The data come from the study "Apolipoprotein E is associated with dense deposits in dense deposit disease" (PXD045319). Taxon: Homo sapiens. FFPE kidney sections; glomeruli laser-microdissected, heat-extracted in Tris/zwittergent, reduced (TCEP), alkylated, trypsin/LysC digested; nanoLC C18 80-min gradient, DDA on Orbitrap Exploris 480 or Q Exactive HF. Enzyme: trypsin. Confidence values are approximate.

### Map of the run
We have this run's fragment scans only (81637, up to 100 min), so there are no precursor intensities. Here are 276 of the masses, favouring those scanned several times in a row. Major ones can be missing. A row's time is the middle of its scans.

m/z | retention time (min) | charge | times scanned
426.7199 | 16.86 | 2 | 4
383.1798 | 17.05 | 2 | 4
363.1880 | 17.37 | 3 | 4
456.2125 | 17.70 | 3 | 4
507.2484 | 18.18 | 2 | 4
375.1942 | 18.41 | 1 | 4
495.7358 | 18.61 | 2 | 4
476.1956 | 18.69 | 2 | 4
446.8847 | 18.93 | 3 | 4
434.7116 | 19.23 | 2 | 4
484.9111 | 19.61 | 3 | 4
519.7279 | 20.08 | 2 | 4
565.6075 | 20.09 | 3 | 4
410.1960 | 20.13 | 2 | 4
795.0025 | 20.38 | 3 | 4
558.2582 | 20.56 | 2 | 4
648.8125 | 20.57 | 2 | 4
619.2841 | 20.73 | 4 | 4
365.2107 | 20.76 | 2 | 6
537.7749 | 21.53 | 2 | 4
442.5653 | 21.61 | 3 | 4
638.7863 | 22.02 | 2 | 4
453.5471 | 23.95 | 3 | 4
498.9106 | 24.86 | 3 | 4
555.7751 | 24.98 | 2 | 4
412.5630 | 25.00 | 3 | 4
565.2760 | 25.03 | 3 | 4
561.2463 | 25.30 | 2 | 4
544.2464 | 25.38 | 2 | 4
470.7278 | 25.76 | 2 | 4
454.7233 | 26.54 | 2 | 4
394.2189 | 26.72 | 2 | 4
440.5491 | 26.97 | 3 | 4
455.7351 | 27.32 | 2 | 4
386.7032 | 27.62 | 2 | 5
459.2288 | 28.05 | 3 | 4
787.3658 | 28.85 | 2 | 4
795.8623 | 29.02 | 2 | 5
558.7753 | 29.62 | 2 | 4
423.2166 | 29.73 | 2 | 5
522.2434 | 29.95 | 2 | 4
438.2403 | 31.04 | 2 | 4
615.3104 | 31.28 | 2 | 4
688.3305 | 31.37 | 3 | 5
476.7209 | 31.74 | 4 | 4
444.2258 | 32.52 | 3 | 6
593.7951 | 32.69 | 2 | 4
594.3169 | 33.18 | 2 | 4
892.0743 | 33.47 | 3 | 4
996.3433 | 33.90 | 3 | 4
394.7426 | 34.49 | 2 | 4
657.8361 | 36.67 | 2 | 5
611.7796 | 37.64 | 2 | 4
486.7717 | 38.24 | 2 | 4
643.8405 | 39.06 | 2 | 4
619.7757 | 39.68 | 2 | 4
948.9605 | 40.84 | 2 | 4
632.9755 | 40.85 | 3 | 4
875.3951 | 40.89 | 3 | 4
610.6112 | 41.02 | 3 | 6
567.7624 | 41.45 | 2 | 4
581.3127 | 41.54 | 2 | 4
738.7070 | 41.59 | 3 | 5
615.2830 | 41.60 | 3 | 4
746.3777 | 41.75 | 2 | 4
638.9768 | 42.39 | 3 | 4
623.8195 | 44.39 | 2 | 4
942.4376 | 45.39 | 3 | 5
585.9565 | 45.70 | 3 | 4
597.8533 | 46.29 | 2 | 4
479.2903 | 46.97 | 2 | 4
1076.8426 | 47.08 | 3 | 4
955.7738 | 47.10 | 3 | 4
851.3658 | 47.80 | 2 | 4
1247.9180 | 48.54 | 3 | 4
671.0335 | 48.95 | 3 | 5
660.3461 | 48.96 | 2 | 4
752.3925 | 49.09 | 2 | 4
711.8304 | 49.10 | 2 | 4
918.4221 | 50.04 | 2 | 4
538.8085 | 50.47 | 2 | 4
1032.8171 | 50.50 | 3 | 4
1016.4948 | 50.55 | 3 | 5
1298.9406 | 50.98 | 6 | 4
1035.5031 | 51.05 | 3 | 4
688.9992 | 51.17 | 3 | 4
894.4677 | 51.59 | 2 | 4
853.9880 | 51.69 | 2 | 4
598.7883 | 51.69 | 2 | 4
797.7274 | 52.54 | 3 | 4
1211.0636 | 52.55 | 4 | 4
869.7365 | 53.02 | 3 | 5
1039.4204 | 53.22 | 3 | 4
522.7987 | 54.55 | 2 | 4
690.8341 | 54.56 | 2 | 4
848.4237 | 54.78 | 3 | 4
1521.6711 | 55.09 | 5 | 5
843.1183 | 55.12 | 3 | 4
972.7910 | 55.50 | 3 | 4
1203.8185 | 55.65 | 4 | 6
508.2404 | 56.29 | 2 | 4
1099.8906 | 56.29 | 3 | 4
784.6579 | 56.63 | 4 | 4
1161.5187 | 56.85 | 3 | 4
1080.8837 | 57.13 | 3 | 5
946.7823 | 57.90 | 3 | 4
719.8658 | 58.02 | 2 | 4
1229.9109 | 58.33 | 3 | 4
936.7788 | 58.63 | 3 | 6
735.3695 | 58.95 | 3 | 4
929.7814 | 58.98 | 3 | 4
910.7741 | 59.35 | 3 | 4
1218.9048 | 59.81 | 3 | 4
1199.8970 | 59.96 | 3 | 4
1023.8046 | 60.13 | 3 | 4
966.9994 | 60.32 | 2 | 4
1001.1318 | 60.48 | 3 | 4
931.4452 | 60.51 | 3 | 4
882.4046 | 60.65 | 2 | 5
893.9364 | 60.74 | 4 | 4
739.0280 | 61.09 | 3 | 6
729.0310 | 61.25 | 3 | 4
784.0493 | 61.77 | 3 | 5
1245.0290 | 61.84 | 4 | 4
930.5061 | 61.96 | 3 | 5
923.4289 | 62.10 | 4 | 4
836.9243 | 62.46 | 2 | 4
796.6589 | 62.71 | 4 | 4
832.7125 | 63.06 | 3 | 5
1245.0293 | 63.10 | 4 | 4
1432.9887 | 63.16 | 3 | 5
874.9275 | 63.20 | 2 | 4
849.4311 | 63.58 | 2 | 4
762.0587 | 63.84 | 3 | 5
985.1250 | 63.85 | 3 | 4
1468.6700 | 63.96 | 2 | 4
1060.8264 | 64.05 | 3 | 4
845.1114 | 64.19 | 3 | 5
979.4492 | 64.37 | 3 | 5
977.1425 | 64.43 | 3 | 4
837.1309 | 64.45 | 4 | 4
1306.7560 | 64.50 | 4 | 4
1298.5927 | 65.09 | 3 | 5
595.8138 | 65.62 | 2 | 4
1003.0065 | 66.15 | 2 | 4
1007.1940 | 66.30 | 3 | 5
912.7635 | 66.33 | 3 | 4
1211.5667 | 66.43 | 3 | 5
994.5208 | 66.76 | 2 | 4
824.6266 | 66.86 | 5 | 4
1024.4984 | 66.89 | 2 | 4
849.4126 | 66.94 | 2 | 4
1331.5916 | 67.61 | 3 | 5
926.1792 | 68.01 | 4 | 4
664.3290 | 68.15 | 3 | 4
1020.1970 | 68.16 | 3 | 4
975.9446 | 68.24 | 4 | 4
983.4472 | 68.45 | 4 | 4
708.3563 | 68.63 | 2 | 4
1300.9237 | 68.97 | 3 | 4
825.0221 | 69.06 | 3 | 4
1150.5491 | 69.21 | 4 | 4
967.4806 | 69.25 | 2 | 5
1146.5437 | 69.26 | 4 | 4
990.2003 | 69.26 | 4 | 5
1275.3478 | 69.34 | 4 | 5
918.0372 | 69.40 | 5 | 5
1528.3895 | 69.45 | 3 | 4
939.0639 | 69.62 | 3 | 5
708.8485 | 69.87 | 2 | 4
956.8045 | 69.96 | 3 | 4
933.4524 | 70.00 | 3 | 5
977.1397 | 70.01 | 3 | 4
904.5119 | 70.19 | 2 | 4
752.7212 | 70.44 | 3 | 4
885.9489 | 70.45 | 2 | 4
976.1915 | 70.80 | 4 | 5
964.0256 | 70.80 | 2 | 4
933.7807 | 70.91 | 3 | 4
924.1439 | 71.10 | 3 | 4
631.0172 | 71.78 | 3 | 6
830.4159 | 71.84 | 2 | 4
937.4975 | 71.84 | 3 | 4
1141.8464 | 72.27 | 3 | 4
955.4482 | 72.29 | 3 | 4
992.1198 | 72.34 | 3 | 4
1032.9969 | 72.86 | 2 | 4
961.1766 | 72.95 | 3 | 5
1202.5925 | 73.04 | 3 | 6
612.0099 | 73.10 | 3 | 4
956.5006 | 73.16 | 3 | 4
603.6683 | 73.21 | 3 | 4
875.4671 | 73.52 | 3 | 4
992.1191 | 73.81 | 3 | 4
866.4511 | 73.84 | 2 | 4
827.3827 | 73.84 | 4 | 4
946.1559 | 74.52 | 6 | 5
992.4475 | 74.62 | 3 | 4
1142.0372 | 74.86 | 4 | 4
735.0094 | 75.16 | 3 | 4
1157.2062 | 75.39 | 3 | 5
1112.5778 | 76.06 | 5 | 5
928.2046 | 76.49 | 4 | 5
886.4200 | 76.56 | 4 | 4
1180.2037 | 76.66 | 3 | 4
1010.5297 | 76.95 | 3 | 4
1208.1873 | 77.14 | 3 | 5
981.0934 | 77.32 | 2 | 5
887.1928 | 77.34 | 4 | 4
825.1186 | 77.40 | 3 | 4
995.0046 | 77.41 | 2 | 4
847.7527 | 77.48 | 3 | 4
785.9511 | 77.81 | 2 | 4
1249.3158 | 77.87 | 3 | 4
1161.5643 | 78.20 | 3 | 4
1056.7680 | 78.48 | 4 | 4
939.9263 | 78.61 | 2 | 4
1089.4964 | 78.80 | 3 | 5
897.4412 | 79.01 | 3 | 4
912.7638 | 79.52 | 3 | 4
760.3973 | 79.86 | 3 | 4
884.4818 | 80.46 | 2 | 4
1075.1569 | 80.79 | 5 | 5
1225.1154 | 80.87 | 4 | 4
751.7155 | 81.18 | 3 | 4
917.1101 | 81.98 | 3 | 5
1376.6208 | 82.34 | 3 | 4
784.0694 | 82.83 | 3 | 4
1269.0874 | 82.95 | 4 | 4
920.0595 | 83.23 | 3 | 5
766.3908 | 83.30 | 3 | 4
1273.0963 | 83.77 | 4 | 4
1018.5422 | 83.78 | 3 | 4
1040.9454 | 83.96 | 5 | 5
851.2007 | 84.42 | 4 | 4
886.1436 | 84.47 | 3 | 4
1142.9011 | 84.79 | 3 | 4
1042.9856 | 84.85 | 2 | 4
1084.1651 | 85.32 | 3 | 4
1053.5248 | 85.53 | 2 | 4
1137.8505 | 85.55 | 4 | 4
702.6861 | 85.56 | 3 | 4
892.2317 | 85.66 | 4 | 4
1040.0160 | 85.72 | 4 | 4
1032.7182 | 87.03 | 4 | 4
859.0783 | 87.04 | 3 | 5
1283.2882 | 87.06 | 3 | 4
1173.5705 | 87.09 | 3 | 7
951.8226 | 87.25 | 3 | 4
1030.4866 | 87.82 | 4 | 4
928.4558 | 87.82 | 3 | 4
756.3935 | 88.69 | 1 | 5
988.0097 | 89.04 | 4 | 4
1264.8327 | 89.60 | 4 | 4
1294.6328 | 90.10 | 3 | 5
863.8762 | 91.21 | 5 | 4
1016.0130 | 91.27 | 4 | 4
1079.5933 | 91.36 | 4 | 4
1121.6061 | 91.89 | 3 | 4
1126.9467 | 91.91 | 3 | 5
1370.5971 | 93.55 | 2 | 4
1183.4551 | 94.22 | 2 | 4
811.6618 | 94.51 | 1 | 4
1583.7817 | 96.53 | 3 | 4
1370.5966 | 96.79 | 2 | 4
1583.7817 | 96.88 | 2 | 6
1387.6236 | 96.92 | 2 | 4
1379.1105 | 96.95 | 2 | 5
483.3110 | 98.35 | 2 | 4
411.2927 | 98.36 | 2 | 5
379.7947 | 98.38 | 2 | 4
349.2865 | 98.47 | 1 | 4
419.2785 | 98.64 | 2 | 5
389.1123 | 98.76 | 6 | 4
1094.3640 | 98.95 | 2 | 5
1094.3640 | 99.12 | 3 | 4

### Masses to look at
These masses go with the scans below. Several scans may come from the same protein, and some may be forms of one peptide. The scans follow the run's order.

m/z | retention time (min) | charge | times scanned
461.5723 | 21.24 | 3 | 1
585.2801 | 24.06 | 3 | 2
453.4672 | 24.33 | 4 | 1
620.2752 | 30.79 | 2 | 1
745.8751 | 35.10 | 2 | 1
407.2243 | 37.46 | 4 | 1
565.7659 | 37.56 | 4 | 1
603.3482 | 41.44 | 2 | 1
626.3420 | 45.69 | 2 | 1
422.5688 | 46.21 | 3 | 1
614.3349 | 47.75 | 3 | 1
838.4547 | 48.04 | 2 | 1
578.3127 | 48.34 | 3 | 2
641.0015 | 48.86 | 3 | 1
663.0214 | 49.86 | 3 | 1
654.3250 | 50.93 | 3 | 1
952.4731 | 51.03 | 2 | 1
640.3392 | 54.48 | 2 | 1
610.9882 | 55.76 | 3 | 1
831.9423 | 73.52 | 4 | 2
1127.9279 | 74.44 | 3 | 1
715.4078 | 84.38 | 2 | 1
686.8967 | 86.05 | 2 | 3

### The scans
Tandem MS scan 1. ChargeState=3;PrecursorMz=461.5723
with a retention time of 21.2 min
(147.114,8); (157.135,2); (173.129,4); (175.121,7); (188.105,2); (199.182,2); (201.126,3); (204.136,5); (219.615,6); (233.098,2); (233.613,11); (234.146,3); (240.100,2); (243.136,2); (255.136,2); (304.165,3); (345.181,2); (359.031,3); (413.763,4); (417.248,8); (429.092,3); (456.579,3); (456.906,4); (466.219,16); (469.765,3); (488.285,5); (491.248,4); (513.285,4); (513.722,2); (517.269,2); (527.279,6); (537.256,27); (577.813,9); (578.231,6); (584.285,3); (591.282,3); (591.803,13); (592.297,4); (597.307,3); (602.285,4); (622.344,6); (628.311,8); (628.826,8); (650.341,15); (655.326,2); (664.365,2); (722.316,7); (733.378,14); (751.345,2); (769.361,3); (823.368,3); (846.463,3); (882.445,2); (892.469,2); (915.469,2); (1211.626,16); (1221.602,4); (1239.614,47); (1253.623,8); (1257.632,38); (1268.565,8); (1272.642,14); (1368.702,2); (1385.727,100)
Best match: RDH[Carbamidomethyl]ALLEEQSK, probability 0.40; else [Carbamidomethyl]-RDHALLEEQSK, probability 0.30
The doubt is over which residue is modified.
Protein: Alpha-actinin-4 (ACTN4, O43707), if the peptide is right
Assignments, taking the likeliest candidate: 537.256 b_4, 466.219 b_3, 650.341 b_5, 733.378 y_6, 233.613 b_3++, 147.114 y_1, 622.344 a_5, 602.285 y_5-H2O, 491.248 y_4, 846.463 y_7, 234.146 y_2, 345.181 y_3-NH3, 892.469 b_7

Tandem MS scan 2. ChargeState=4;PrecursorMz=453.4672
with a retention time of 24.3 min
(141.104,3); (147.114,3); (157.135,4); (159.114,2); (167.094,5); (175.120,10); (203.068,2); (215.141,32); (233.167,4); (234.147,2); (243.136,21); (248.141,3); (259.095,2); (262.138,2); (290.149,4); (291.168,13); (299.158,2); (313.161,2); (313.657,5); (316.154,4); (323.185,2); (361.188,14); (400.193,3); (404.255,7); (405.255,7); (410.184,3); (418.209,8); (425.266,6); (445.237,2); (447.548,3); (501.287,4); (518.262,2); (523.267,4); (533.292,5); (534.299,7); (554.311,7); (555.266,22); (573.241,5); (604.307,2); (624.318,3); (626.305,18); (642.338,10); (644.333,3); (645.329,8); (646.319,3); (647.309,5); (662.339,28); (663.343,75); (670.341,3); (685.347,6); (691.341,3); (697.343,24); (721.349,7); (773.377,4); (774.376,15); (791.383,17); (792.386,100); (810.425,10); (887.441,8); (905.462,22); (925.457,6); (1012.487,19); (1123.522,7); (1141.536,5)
Best match: [Carbamidomethyl]-KHEAFESDLAAHQDR, probability 0.50; else KH[Carbamidomethyl]EAFESDLAAHQDR, probability 0.20; else K[Carbamidomethyl]HEAFESDLAAHQDR, probability 0.05
The doubt is over which residue is modified.
Protein: Alpha-actinin-4 (ACTN4, O43707) (or a close relative), if the peptide is right
Assignments, taking the likeliest candidate: 697.343 y_6, 555.266 y_4, 1012.487 y_9, 626.305 y_5, 810.425 y_7, 175.120 y_1, 642.338 a_5, 418.209 y_3, 1123.522 y_10-H2O, 925.457 y_8, 1141.536 y_10, 313.657 y_5++, 523.267 b_4, 290.149 y_2, 316.154 internal-SDL, 670.341 b_5, 400.193 b_6++, 323.185 b_2, 262.138 b_4++

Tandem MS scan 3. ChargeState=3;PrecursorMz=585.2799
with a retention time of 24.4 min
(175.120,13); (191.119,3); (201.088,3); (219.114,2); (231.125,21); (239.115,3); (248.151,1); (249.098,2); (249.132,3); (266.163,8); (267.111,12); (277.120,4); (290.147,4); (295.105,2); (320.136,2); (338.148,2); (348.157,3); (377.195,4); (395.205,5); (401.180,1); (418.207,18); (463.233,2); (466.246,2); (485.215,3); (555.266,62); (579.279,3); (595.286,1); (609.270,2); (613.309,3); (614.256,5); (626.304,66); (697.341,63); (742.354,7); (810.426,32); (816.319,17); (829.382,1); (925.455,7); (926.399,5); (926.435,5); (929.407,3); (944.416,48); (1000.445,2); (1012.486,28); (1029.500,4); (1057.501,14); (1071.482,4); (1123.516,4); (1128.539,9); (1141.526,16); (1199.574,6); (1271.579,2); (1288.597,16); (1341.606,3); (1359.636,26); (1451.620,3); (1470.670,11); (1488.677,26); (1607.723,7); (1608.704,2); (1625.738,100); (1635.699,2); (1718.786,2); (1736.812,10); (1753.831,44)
Best match: KHEAFESDLAAHQDR, probability 0.99
Protein: Alpha-actinin-4 (ACTN4, O43707) (or a close relative)
Assignments: 1625.738 y_14, 626.304 y_5, 697.341 y_6, 555.266 y_4, 944.416 b_8, 1753.831 parent, 810.426 y_7, 1012.486 y_9, 1359.636 y_12, 1488.677 y_13, 418.207 y_3, 1288.597 y_11, 1141.526 y_10, 1057.501 b_9, 175.120 y_1, 267.111 internal-HE, 1470.670 y_13-H2O, 1128.539 b_10, 266.163 b_2, 1607.723 y_14-H2O, 925.455 y_8, 742.354 b_6, 1199.574 b_11, 926.399 b_8-H2O, 395.205 b_3, 290.147 y_2, 1029.500 a_9, 1123.516 y_10-H2O, 277.120 internal-FE, 377.195 b_3-H2O, 579.279 parent-H2O+++, 201.088 internal-EA, 239.115 internal-HE-CO, 485.215 internal-HEAF, 191.119 internal-AF-CO, 613.309 b_5, 348.157 internal-EAF, 338.148 internal-HEA, 466.246 b_4, 249.098 internal-HE-H2O, 320.136 internal-HEA-H2O, 1271.579 y_11-NH3, 463.233 y_8++, 219.114 internal-AF, 1608.704 y_14-NH3, 401.180 y_3-NH3, 829.382 b_7, 248.151 b_2-H2O

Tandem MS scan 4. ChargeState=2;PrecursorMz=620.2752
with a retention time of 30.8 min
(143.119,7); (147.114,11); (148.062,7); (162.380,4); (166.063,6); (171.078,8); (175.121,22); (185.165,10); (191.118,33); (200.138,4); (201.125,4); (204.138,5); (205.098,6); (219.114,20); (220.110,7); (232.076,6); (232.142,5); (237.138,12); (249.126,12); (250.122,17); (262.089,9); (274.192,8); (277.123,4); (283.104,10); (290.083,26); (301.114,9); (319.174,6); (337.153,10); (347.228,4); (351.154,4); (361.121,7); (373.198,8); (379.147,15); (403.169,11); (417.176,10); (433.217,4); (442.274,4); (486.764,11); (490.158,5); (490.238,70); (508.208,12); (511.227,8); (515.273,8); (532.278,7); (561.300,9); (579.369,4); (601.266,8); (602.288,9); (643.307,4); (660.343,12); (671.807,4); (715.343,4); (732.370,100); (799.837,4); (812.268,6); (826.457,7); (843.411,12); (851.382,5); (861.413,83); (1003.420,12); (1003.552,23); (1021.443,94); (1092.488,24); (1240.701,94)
Best match: FAC[Carbamidomethyl]ELEGNSGR, probability 0.99
Protein: Indolethylamine N-methyltransferase (INMT, O95050)
Assignments: 732.370 y_7, 1021.443 y_9, 861.413 y_8, 490.238 y_5, 191.118 a_2, 290.083 internal-C[Carbamidomethyl]E, 1092.488 y_10, 175.121 y_1, 219.114 b_2, 379.147 b_3, 1003.420 y_9-H2O, 843.411 y_8-H2O, 403.169 internal-C[Carbamidomethyl]EL, 283.104 internal-EGN-H2O, 301.114 internal-EGN, 262.089 internal-C[Carbamidomethyl]E-CO, 511.227 y_9++, 601.266 y_6-H2O, 361.121 internal-AC[Carbamidomethyl]E, 232.076 internal-AC[Carbamidomethyl], 319.174 y_3, 232.142 y_2, 433.217 y_4, 715.343 y_7-NH3, 351.154 a_3

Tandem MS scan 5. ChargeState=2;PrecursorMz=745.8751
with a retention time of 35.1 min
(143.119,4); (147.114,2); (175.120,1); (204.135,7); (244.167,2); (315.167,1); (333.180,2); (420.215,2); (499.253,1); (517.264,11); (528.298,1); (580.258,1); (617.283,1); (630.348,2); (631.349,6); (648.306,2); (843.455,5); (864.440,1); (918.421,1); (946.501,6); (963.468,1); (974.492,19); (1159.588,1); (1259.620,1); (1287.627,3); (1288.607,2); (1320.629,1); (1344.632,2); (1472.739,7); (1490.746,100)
Best match: [Carbamidomethyl]-ISNRPAFMPSEGK, probability 0.45; else [Carbamidomethyl]-LSNRPAFMPSEGK, probability 0.45
Mass alone cannot separate the I and L versions.
Protein: Alpha-actinin-4 (ACTN4, O43707) (or a close relative)
Assignments, taking the likeliest candidate: 1490.746 parent, 974.492 b_8, 517.264 y_5, 204.135 y_2, 946.501 a_8, 843.455 b_7, 143.119 a_1, 1287.627 b_11, 147.114 y_1, 333.180 y_3, 1344.632 b_12, 648.306 y_6, 420.215 y_4, 1320.629 y_12, 963.468 y_9, 528.298 b_4, 499.253 y_5-H2O, 315.167 y_3-H2O, 1259.620 a_11

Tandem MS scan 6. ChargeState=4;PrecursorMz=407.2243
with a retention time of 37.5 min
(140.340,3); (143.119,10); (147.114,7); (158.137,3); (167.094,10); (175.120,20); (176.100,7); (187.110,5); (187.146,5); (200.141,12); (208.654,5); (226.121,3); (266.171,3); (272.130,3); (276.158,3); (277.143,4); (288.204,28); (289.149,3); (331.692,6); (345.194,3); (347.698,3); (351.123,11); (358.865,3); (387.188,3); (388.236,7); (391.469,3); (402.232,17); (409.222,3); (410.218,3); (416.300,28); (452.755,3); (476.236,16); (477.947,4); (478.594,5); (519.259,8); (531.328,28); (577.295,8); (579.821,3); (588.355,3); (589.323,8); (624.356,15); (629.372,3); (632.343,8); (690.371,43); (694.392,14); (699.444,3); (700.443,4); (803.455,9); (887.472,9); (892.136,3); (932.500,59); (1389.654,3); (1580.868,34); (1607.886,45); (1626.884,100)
Best match: [Carbamidomethyl]-HRPELIEYDKLR, probability 0.55; else H[Carbamidomethyl]RPELIEYDKLR, probability 0.10
The doubt is over which residue is modified.
Protein: Alpha-actinin-4 (ACTN4, O43707), if the peptide is right
Assignments, taking the likeliest candidate: 932.500 b_7, 690.371 b_5, 288.204 y_2, 416.300 y_3, 531.328 y_4, 175.120 y_1, 402.232 b_6++, 694.392 y_5, 200.141 y_3-NH3++, 167.094 a_1, 803.455 b_6, 577.295 b_4, 176.100 b_2++, 208.654 y_3++, 347.698 y_5++, 289.149 b_4++, 266.171 y_4++

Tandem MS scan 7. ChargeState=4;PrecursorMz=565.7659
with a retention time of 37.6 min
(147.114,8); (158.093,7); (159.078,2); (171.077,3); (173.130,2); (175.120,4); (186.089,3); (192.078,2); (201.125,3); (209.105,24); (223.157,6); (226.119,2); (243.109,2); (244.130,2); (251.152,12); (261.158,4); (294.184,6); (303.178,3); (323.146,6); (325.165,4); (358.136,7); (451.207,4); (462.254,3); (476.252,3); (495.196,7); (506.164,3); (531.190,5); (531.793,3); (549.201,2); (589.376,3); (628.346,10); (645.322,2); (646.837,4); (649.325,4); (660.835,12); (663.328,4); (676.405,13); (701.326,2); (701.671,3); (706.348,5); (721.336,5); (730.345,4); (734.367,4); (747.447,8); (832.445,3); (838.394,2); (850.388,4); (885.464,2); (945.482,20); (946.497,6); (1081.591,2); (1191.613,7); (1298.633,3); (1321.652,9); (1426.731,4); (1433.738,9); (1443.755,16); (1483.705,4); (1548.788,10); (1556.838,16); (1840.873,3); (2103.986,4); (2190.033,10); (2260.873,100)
Best match: ASFNH[Carbamidomethyl]FDKDHGGALGPEEFK, probability 0.15; else ASFNHFDKDH[Carbamidomethyl]GGALGPEEFK, probability 0.15; else ASFNHFDK[Carbamidomethyl]DHGGALGPEEFK, probability 0.05
The doubt is over which residue is modified.
Protein: Alpha-actinin-4 (ACTN4, O43707), if the peptide is right
Assignments, taking the likeliest candidate: 147.114 y_1, 294.184 y_2, 706.348 y_6, 649.325 y_5, 325.165 y_5++, 730.345 y_19+++, 1840.873 y_16, 159.078 b_2, 701.326 y_18+++

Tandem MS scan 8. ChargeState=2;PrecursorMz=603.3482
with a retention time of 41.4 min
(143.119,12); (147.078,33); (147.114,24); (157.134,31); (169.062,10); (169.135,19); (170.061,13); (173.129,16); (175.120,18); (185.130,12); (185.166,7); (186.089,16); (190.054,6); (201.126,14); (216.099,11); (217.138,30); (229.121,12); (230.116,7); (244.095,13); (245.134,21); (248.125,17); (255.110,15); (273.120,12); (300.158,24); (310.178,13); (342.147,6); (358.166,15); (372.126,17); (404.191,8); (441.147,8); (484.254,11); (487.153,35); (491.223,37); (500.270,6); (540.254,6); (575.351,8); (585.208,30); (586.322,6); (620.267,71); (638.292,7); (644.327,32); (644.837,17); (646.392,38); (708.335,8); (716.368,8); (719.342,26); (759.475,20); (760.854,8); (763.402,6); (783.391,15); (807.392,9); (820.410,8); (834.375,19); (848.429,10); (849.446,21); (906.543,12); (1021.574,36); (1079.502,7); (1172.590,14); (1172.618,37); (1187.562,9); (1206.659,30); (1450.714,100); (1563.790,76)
Best match: ALDFIASK[Carbamidomethyl]GVK, probability 0.70
Protein: Alpha-actinin-4 (ACTN4, O43707) (or a close relative), if the peptide is right
Assignments: 646.392 y_6, 1021.574 y_9, 157.134 a_2, 300.158 b_3, 147.114 y_1, 759.475 y_7, 906.543 y_8, 185.130 b_2, 575.351 y_5

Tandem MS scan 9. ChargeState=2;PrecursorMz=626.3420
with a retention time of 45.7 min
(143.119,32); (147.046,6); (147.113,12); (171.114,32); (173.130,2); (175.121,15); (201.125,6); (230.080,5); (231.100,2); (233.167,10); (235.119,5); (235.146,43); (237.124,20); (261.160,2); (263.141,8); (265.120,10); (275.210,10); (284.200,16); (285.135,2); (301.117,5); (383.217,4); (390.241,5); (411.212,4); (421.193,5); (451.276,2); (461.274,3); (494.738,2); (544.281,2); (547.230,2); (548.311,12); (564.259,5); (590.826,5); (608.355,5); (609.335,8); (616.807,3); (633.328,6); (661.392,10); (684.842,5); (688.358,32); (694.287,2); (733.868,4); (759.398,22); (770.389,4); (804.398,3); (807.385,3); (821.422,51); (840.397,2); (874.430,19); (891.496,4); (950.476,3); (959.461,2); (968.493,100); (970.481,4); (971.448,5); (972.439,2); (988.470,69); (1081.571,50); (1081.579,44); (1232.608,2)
Best match: AVIFC[Carbamidomethyl]LSADKK, probability 0.99
Protein: Destrin (DSTN, P60981)
Assignments: 968.493 y_8, 821.422 y_7, 1081.571 y_9, 171.114 b_2, 143.119 a_2, 284.200 b_3, 548.311 y_5, 147.113 y_1, 233.167 internal-IF-CO, 661.392 y_6, 275.210 y_2, 201.125 internal-LS, 421.193 internal-IFC[Carbamidomethyl], 390.241 y_3, 590.826 y_10++, 411.212 y_7++, 461.274 y_4, 950.476 y_8-H2O, 804.398 y_7-NH3, 959.461 b_9-H2O, 261.160 internal-IF, 544.281 b_10-H2O++, 173.130 internal-LS-CO

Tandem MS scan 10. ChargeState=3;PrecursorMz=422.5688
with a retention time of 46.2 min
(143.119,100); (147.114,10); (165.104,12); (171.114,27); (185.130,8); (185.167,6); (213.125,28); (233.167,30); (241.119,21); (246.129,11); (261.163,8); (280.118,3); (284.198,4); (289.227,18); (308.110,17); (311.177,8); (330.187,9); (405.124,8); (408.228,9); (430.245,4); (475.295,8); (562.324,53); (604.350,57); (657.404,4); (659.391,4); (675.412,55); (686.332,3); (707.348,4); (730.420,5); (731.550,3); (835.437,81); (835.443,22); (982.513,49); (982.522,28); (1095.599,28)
Relative to scan 9, the neutral mass is about 14.02 Da heavier. Shared peaks include that scan's b_2, b_3 and y_1. Moved by the same mass: that scan's y_2 to 289.227, y_4 to 475.295, y_5 to 562.324, y_6 to 675.412, y_7 to 835.437.
Best match: AVIFC[Carbamidomethyl]LSADK[Methyl]K, probability 0.85; else AVIFC[Carbamidomethyl]LSADKK[Methyl], probability 0.05
The doubt is over which residue is modified.
Protein: Destrin (DSTN, P60981)
Assignments, taking the likeliest candidate: 143.119 a_2, 835.437 y_7, 675.412 y_6, 562.324 y_5, 982.513 y_8, 233.167 internal-IF-CO, 1095.599 y_9, 171.114 b_2, 289.227 y_2, 308.110 internal-FC[Carbamidomethyl], 147.114 y_1, 475.295 y_4, 261.163 internal-IF, 657.404 y_6-H2O, 284.198 b_3

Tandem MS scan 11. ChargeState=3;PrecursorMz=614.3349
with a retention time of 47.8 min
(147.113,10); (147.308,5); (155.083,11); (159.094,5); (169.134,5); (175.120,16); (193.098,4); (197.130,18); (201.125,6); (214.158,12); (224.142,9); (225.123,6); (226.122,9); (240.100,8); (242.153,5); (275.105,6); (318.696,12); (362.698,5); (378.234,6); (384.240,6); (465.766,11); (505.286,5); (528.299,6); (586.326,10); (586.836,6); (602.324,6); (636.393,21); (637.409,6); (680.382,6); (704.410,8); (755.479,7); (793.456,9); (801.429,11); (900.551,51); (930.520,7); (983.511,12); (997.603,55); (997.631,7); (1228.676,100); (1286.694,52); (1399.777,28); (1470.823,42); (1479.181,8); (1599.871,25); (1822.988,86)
Best match: QLEAIDQLHLEYAK[Methyl]R, probability 0.70; else QLEAIDQLHLE[Methyl]YAKR, probability 0.20
The doubt is over which residue is modified.
Protein: Alpha-actinin-4 (ACTN4, O43707)
Assignments, taking the likeliest candidate: 1286.694 y_10, 1470.823 y_12, 1399.777 y_11, 1599.871 y_13, 175.120 y_1, 214.158 a_2, 465.766 y_7++, 586.326 y_9++, 224.142 b_2-H2O, 793.456 y_6, 930.520 y_7, 680.382 y_5, 225.123 b_2-NH3, 242.153 b_2

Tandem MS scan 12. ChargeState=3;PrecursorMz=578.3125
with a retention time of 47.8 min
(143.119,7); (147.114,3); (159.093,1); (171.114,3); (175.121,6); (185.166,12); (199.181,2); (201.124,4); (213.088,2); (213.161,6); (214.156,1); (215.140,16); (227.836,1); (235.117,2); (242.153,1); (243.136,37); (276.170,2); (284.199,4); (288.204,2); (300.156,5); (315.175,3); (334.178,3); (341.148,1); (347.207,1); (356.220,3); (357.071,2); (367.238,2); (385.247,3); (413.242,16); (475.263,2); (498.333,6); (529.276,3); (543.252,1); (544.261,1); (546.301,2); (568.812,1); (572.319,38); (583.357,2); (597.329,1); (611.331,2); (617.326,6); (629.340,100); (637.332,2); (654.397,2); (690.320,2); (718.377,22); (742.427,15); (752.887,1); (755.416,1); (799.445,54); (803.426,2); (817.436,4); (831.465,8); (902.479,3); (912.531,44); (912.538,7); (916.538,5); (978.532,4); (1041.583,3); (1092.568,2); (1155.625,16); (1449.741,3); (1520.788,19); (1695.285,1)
Best match: VLAGDK[Carbamidomethyl]NFITAEELR, probability 0.65; else VLAGD[Carbamidomethyl]KNFITAEELR, probability 0.10
The doubt is over which residue is modified.
Protein: Alpha-actinin-4 (ACTN4, O43707), if the peptide is right
Assignments, taking the likeliest candidate: 718.377 y_6, 1520.788 y_13, 185.166 a_2, 831.465 y_7, 617.326 y_5, 213.161 b_2, 175.121 y_1, 284.199 b_3, 817.436 y_14++, 978.532 y_8, 902.479 b_8, 1449.741 y_12, 288.204 y_2, 1092.568 y_9, 242.153 internal-LAG, 755.416 b_7

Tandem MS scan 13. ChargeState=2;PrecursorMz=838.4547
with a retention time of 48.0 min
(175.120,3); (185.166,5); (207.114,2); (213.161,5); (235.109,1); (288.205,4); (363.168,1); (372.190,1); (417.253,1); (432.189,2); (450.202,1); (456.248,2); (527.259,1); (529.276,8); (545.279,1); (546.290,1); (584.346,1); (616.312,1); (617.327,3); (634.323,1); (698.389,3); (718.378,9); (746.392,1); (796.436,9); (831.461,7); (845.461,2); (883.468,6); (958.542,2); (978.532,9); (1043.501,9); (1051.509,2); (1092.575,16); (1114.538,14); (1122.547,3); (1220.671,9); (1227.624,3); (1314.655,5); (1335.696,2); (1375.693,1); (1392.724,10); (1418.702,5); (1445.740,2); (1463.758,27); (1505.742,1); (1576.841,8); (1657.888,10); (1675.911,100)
Best match: VLAGDKNFITAEELR, probability 0.99
Protein: Alpha-actinin-4 (ACTN4, O43707)
Assignments: 1675.911 parent, 1463.758 y_13, 1092.575 y_9, 1392.724 y_12, 978.532 y_8, 718.378 y_6, 1220.671 y_10, 1576.841 y_14, 831.461 y_7, 185.166 a_2, 213.161 b_2, 288.205 y_2, 175.120 y_1, 617.327 y_5, 698.389 b_7, 1335.696 y_11, 456.248 b_5, 1445.740 y_13-H2O, 958.542 b_9, 845.461 b_8, 417.253 y_3, 584.346 b_6, 372.190 internal-AGDK, 546.290 y_4, 1375.693 y_12-NH3
Likely also present: SFQSLAC[Carbamidomethyl]SPGLPAADR/2 at m/z 838.91, with 235.109 b_2, 363.168 b_3, 450.202 b_4, 529.276 y_5, 634.323 b_6, 796.436 y_8, 883.468 y_9, 1043.501 y_10, 1114.538 y_11, 1227.624 y_12, 1314.655 y_13

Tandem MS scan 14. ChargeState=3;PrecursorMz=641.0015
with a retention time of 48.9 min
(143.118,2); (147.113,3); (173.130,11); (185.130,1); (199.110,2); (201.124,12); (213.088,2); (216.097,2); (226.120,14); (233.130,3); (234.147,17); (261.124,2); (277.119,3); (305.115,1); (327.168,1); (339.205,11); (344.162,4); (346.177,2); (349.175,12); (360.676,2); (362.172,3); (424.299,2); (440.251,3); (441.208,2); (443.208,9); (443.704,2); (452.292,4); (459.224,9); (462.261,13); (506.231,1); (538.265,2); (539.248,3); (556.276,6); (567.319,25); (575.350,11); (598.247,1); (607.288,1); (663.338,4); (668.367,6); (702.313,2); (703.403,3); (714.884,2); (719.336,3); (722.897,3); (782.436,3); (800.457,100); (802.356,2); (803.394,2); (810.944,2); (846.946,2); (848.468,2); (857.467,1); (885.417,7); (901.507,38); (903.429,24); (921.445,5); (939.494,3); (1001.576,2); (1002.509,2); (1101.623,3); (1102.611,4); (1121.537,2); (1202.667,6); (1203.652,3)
Best match: LSGSNPYTTVTPQIIN[Deamidated]SK, probability 0.99
Protein: Alpha-actinin-4 (ACTN4, O43707)
Assignments: 800.457 y_7, 901.507 y_8, 567.319 internal-PQIIN[Deamidated], 903.429 b_9-H2O, 234.147 y_2, 226.120 internal-PQ, 462.261 y_4, 349.175 y_3, 201.124 b_2, 575.350 y_5, 173.130 a_2, 339.205 internal-PQI, 459.224 b_5, 1202.667 y_11, 556.276 b_6, 921.445 b_9, 452.292 internal-PQII, 663.338 internal-PYTTVT, 344.162 internal-PYT-H2O, 233.130 internal-PY-CO, 147.113 y_1, 782.436 y_7-H2O, 703.403 y_6, 1101.623 y_10, 362.172 internal-PYT, 440.251 internal-TPQI, 722.897 y_13-H2O++, 719.336 b_7, 539.248 b_6-NH3, 199.110 internal-TP, 538.265 b_6-H2O, 441.208 b_5-H2O, 1002.509 b_10-H2O, 702.313 b_7-NH3, 261.124 internal-PY, 327.168 b_4-H2O

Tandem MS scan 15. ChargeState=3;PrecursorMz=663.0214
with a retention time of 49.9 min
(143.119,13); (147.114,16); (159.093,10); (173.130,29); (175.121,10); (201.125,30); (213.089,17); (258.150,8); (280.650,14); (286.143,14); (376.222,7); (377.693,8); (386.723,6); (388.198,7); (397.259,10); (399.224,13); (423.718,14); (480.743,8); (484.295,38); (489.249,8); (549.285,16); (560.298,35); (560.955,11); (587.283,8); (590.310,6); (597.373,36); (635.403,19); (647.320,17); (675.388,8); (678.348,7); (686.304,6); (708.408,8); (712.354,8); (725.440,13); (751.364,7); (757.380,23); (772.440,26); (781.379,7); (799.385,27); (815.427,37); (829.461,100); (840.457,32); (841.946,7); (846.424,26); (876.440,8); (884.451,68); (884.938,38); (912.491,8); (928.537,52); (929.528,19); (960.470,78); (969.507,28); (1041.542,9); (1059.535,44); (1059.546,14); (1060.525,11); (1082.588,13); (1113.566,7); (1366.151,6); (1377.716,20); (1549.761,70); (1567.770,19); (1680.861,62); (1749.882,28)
Best match: [Carbamidomethyl]-RQFASQANVVGPWIQTK, probability 0.65
Protein: Alpha-actinin-4 (ACTN4, O43707), if the peptide is right
Assignments: 829.461 y_7, 960.470 b_8, 928.537 y_8, 1059.535 b_9, 560.298 b_4, 846.424 b_7, 772.440 y_6, 757.380 b_6-H2O, 647.320 b_5, 147.114 y_1, 280.650 b_4++, 423.718 b_7++, 159.093 immonium W, 1041.542 b_9-H2O, 480.743 b_8++, 675.388 y_5, 376.222 y_3, 388.198 b_6++, 386.723 y_6++

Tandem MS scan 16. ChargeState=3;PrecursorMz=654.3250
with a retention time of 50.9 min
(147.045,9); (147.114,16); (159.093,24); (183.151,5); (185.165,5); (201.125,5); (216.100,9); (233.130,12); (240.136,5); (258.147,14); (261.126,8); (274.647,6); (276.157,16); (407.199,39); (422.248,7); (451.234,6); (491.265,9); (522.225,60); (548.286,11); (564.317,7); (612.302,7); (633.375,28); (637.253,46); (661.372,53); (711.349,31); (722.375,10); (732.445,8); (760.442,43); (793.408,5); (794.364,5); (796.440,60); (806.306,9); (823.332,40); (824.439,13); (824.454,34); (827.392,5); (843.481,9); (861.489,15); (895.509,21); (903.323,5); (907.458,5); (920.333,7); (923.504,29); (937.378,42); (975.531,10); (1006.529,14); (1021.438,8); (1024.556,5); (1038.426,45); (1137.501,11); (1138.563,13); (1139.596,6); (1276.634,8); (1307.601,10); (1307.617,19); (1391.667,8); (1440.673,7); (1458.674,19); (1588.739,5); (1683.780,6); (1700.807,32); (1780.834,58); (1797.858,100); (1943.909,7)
Best match: [Carbamidomethyl]-KDDPVTNLNNAFEVAEK, probability 0.25; else K[Carbamidomethyl]DDPVTNLNNAFEVAEK, probability 0.10
The doubt is over which residue is modified.
Protein: Alpha-actinin-4 (ACTN4, O43707), if the peptide is right
Assignments, taking the likeliest candidate: 147.114 y_1, 276.157 y_2, 258.147 y_2-H2O, 722.375 y_6, 612.302 b_5, 907.458 y_8, 827.392 b_7, 793.408 y_7

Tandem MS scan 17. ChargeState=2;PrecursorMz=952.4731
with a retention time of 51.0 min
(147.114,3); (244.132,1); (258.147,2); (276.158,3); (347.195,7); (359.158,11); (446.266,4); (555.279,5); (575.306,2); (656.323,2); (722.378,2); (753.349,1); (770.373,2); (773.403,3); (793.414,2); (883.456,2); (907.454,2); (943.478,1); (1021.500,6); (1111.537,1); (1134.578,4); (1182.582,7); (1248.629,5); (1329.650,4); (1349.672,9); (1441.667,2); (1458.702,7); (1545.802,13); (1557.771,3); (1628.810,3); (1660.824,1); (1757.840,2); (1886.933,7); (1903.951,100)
Best match: KDDPVTNLNNAFEVAEK, probability 0.99
Protein: Alpha-actinin-4 (ACTN4, O43707)
Assignments: 1903.951 parent, 1545.802 y_14, 359.158 b_3, 1349.672 y_12, 347.195 y_3, 1458.702 b_13, 1182.582 b_11, 1021.500 y_9, 555.279 b_5, 1248.629 y_11, 446.266 y_4, 1134.578 y_10, 1329.650 b_12, 1557.771 b_14, 276.158 y_2, 147.114 y_1, 773.403 y_14++, 1628.810 b_15, 1441.667 b_13-NH3, 722.378 y_6, 575.306 y_5, 656.323 b_6, 258.147 y_2-H2O, 907.454 y_8, 1757.840 b_16, 793.414 y_7, 883.456 b_8, 770.373 b_7, 244.132 b_2, 1660.824 y_15, 943.478 parent-H2O++, 753.349 b_7-NH3, 1111.537 b_10

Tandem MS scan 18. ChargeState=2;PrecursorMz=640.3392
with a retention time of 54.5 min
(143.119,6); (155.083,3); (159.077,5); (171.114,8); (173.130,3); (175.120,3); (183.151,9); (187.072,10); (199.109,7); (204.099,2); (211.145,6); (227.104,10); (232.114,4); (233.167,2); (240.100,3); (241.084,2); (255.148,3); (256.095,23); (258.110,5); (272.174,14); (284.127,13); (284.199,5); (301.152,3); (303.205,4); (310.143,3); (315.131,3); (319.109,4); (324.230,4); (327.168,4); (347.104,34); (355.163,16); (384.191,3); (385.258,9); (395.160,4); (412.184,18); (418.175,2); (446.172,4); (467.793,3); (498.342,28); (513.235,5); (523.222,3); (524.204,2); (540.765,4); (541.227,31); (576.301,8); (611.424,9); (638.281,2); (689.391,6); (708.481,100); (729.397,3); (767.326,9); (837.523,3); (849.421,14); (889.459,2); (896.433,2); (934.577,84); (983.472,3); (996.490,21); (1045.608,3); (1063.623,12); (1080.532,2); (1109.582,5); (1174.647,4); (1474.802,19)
Best match: AVIFC[Carbamidomethyl]LSADK[Formyl]K, probability 0.25; else AVIFC[Carbamidomethyl]LSADKK[Formyl], probability 0.15
The doubt is over which residue is modified.
Protein: Destrin (DSTN, P60981), if the peptide is right
Assignments, taking the likeliest candidate: 996.490 y_8, 849.421 y_7, 576.301 y_5, 171.114 b_2, 143.119 a_2, 689.391 y_6, 1109.582 y_9, 284.199 b_3, 303.205 y_2

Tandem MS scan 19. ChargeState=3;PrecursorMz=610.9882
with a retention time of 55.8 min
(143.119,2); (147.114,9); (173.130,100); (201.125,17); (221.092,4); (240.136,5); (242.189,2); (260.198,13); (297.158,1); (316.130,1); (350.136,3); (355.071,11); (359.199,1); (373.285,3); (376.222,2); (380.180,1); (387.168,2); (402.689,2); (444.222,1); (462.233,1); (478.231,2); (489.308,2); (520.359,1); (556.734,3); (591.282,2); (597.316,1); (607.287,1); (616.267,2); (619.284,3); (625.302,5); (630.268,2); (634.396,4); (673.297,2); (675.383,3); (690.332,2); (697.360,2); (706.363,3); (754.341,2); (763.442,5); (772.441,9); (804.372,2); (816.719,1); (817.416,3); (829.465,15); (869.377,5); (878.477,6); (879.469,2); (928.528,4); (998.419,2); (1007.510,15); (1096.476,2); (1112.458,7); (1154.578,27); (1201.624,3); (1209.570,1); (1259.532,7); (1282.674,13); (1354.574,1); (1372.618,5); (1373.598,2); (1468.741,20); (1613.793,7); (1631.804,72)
Best match: [Carbamidomethyl]-QFASQANVVGPWIQTK, probability 0.35
Protein: Alpha-actinin-4 (ACTN4, O43707), if the peptide is right
Assignments: 829.465 y_7, 772.441 y_6, 147.114 y_1, 928.528 y_8, 675.383 y_5, 619.284 b_5, 690.332 b_6, 387.168 b_3-NH3, 376.222 y_3, 489.308 y_4, 804.372 b_7, 673.297 b_6-NH3, 316.130 b_2-NH3, 359.199 y_3-NH3

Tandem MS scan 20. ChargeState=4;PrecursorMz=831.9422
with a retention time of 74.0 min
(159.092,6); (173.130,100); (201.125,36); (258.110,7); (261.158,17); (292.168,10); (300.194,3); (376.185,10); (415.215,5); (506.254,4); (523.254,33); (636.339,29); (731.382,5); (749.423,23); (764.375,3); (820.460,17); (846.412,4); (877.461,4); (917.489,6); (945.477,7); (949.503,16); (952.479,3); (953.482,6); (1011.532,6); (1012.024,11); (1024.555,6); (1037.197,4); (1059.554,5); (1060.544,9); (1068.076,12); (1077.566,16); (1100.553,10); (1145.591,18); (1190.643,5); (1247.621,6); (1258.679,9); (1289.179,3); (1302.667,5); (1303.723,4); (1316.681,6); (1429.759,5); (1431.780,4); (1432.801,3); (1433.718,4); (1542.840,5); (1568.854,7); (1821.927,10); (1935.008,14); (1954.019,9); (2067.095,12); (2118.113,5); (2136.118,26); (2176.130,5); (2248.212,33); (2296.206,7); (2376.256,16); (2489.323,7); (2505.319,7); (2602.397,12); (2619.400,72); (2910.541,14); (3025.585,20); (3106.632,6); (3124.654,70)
Best match: SIVDYKPNLDLLEQQHQLIQEALIFDNK, probability 0.99
Protein: Alpha-actinin-4 (ACTN4, O43707)
Assignments: 173.130 a_2, 2619.400 y_22, 3124.654 y_26, 201.125 b_2, 523.254 y_4, 2248.212 b_19, 636.339 y_5, 749.423 y_6, 3025.585 y_25, 1145.591 b_10, 261.158 y_2, 820.460 y_7, 1077.566 y_9, 2376.256 b_20, 949.503 y_8, 2910.541 y_24, 1068.076 b_18++, 2602.397 y_22-NH3, 2067.095 y_17, 376.185 y_3, 292.168 internal-YK, 1954.019 y_16, 1060.544 y_9-NH3, 1258.679 b_11, 258.110 internal-EQ, 1568.854 y_13, 2505.319 b_21, 3106.632 y_26-H2O, 1011.532 b_17++, 917.489 b_8, 1190.643 y_10, 1059.554 y_9-H2O, 2118.113 b_18-NH3, 1303.723 y_11, 1431.780 y_12, 300.194 b_3

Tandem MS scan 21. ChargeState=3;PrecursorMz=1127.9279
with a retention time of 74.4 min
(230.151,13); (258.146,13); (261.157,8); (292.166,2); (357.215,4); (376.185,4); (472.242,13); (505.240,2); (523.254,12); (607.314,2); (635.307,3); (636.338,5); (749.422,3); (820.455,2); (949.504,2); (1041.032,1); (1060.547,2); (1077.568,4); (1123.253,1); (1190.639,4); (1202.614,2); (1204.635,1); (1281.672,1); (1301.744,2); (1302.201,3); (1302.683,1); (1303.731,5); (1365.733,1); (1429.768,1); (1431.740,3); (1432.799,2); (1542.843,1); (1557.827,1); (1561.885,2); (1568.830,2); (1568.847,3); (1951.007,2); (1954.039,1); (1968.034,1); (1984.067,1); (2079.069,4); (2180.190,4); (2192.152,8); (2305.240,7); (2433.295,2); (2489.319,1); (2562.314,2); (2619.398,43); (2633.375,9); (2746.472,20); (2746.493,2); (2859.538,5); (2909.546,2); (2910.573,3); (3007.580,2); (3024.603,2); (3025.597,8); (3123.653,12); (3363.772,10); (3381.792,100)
Compared with scan 20, this peptide measures about 57.02 Da heavier. Shared peaks include that scan's y_9, y_10, y_11, y_13, y_16, y_22, y_24 and y_25. Moved by the same mass: that scan's b_2 to 258.146, b_3 to 357.215, b_10 to 1202.614, b_19 to 2305.240, b_20 to 2433.295.
Best match: [Carbamidomethyl]-SIVDYKPNLDLLEQQHQLIQEALIFDNK, probability 0.75
Protein: Alpha-actinin-4 (ACTN4, O43707), if the peptide is right
Assignments: 3381.792 parent, 2619.398 y_22, 2746.472 b_23, 472.242 b_4, 258.146 b_2, 230.151 a_2, 523.254 y_4, 2633.375 b_22, 2192.152 b_18, 3025.597 y_25, 261.157 y_2, 2305.240 b_19, 1303.731 y_11, 636.338 y_5, 2859.538 b_24, 357.215 b_3, 1190.639 y_10, 2079.069 b_17, 1077.568 y_9, 376.185 y_3, 2180.190 y_18, 2910.573 y_24, 635.307 b_5, 749.422 y_6, 1568.847 y_13, 1202.614 b_10, 1951.007 b_16, 2562.314 b_21, 2433.295 b_20, 949.504 y_8, 292.166 internal-YK, 607.314 a_5, 3007.580 y_25-H2O, 820.455 y_7, 1060.547 y_9-NH3, 505.240 y_4-H2O, 1281.672 b_21++, 1954.039 y_16, 1365.733 y_23-NH3++, 1557.827 b_13

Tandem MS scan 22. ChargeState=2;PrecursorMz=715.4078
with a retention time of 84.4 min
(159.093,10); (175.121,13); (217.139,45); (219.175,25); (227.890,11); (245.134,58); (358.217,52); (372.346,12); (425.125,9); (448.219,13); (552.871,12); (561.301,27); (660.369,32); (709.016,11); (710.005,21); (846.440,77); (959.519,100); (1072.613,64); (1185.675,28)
Best match: LMLLLE[Carbamidomethyl]VISGER, probability 0.90
Protein: Alpha-actinin-4 (ACTN4, O43707) (or a close relative)
Assignments: 959.519 y_8, 846.440 y_7, 1072.613 y_9, 245.134 b_2, 358.217 b_3, 217.139 a_2, 660.369 y_6, 1185.675 y_10, 561.301 y_5, 448.219 y_4, 175.121 y_1

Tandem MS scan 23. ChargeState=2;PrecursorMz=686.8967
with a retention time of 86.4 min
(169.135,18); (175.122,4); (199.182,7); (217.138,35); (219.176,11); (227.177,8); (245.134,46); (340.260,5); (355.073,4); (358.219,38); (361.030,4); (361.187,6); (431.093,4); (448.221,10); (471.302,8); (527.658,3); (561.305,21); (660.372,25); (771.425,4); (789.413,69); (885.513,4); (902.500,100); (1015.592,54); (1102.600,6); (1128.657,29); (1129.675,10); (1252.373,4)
Compared with scan 22, this peptide measures about 57.02 Da lighter. Shared peaks include scan 22's b_2, b_3, y_1, y_4, y_5 and y_6. Moved by the same mass: that scan's y_7 to 789.413, y_8 to 902.500, y_9 to 1015.592, y_10 to 1128.657.
Best match: LMLLLEVISGER, probability 0.99
Protein: Alpha-actinin-4 (ACTN4, O43707) (or a close relative)
Assignments: 902.500 y_8, 789.413 y_7, 1015.592 y_9, 245.134 b_2, 358.219 b_3, 217.138 a_2, 1128.657 y_10, 660.372 y_6, 561.305 y_5, 448.221 y_4, 471.302 b_4, 227.177 internal-LL, 199.182 internal-LL-CO, 361.187 y_3, 340.260 internal-LLL, 175.122 y_1

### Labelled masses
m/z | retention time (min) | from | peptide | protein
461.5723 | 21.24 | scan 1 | RDH[Carbamidomethyl]ALLEEQSK (only a guess) | ACTN4, if the peptide is right
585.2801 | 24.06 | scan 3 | KHEAFESDLAAHQDR | ACTN4 (or a close relative)
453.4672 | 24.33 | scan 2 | [Carbamidomethyl]-KHEAFESDLAAHQDR (only a guess) | ACTN4 (or a close relative), if the peptide is right
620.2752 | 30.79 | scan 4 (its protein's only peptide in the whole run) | FAC[Carbamidomethyl]ELEGNSGR | INMT (rests on one peptide)
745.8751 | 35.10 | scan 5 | [Carbamidomethyl]-ISNRPAFMPSEGK (I or L uncertain) | ACTN4 (or a close relative)
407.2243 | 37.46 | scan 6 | [Carbamidomethyl]-HRPELIEYDKLR (uncertain) | ACTN4, if the peptide is right
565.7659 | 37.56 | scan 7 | ASFNH[Carbamidomethyl]FDKDHGGALGPEEFK (only a guess) | ACTN4, if the peptide is right
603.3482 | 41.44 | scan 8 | ALDFIASK[Carbamidomethyl]GVK (uncertain) | ACTN4 (or a close relative), if the peptide is right
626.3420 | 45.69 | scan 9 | AVIFC[Carbamidomethyl]LSADKK | DSTN
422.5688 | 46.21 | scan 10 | AVIFC[Carbamidomethyl]LSADK[Methyl]K (site uncertain) | DSTN
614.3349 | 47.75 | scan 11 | QLEAIDQLHLEYAK[Methyl]R (site uncertain) | ACTN4
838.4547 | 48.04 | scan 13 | VLAGDKNFITAEELR | ACTN4
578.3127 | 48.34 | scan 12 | VLAGDK[Carbamidomethyl]NFITAEELR (uncertain) | ACTN4, if the peptide is right
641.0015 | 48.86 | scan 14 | LSGSNPYTTVTPQIIN[Deamidated]SK | ACTN4
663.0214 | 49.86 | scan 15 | [Carbamidomethyl]-RQFASQANVVGPWIQTK (uncertain) | ACTN4, if the peptide is right
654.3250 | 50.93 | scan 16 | [Carbamidomethyl]-KDDPVTNLNNAFEVAEK (only a guess) | ACTN4, if the peptide is right
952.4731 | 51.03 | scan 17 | KDDPVTNLNNAFEVAEK | ACTN4
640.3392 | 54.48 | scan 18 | AVIFC[Carbamidomethyl]LSADK[Formyl]K (only a guess) | DSTN, if the peptide is right
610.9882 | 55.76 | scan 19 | [Carbamidomethyl]-QFASQANVVGPWIQTK (only a guess) | ACTN4, if the peptide is right
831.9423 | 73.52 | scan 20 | SIVDYKPNLDLLEQQHQLIQEALIFDNK | ACTN4
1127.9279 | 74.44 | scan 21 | [Carbamidomethyl]-SIVDYKPNLDLLEQQHQLIQEALIFDNK (uncertain) | ACTN4, if the peptide is right
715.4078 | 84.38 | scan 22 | LMLLLE[Carbamidomethyl]VISGER | ACTN4 (or a close relative)
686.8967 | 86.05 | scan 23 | LMLLLEVISGER | ACTN4 (or a close relative)

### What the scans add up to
- Scans 3, 5, 11, 13, 14, 17, 20, 22 and 23: 8 peptides of Alpha-actinin-4 (ACTN4, O43707). These scans cover residues 84-95, 217-233, 366-378, 455-469, 522-536, 605-622, 696-723 and 854-868 of its 911 residues. 3 of the peptides could also come from a close relative. Scans 1, 2, 6, 7, 8, 12, 15, 16, 19 and 21 may belong here too.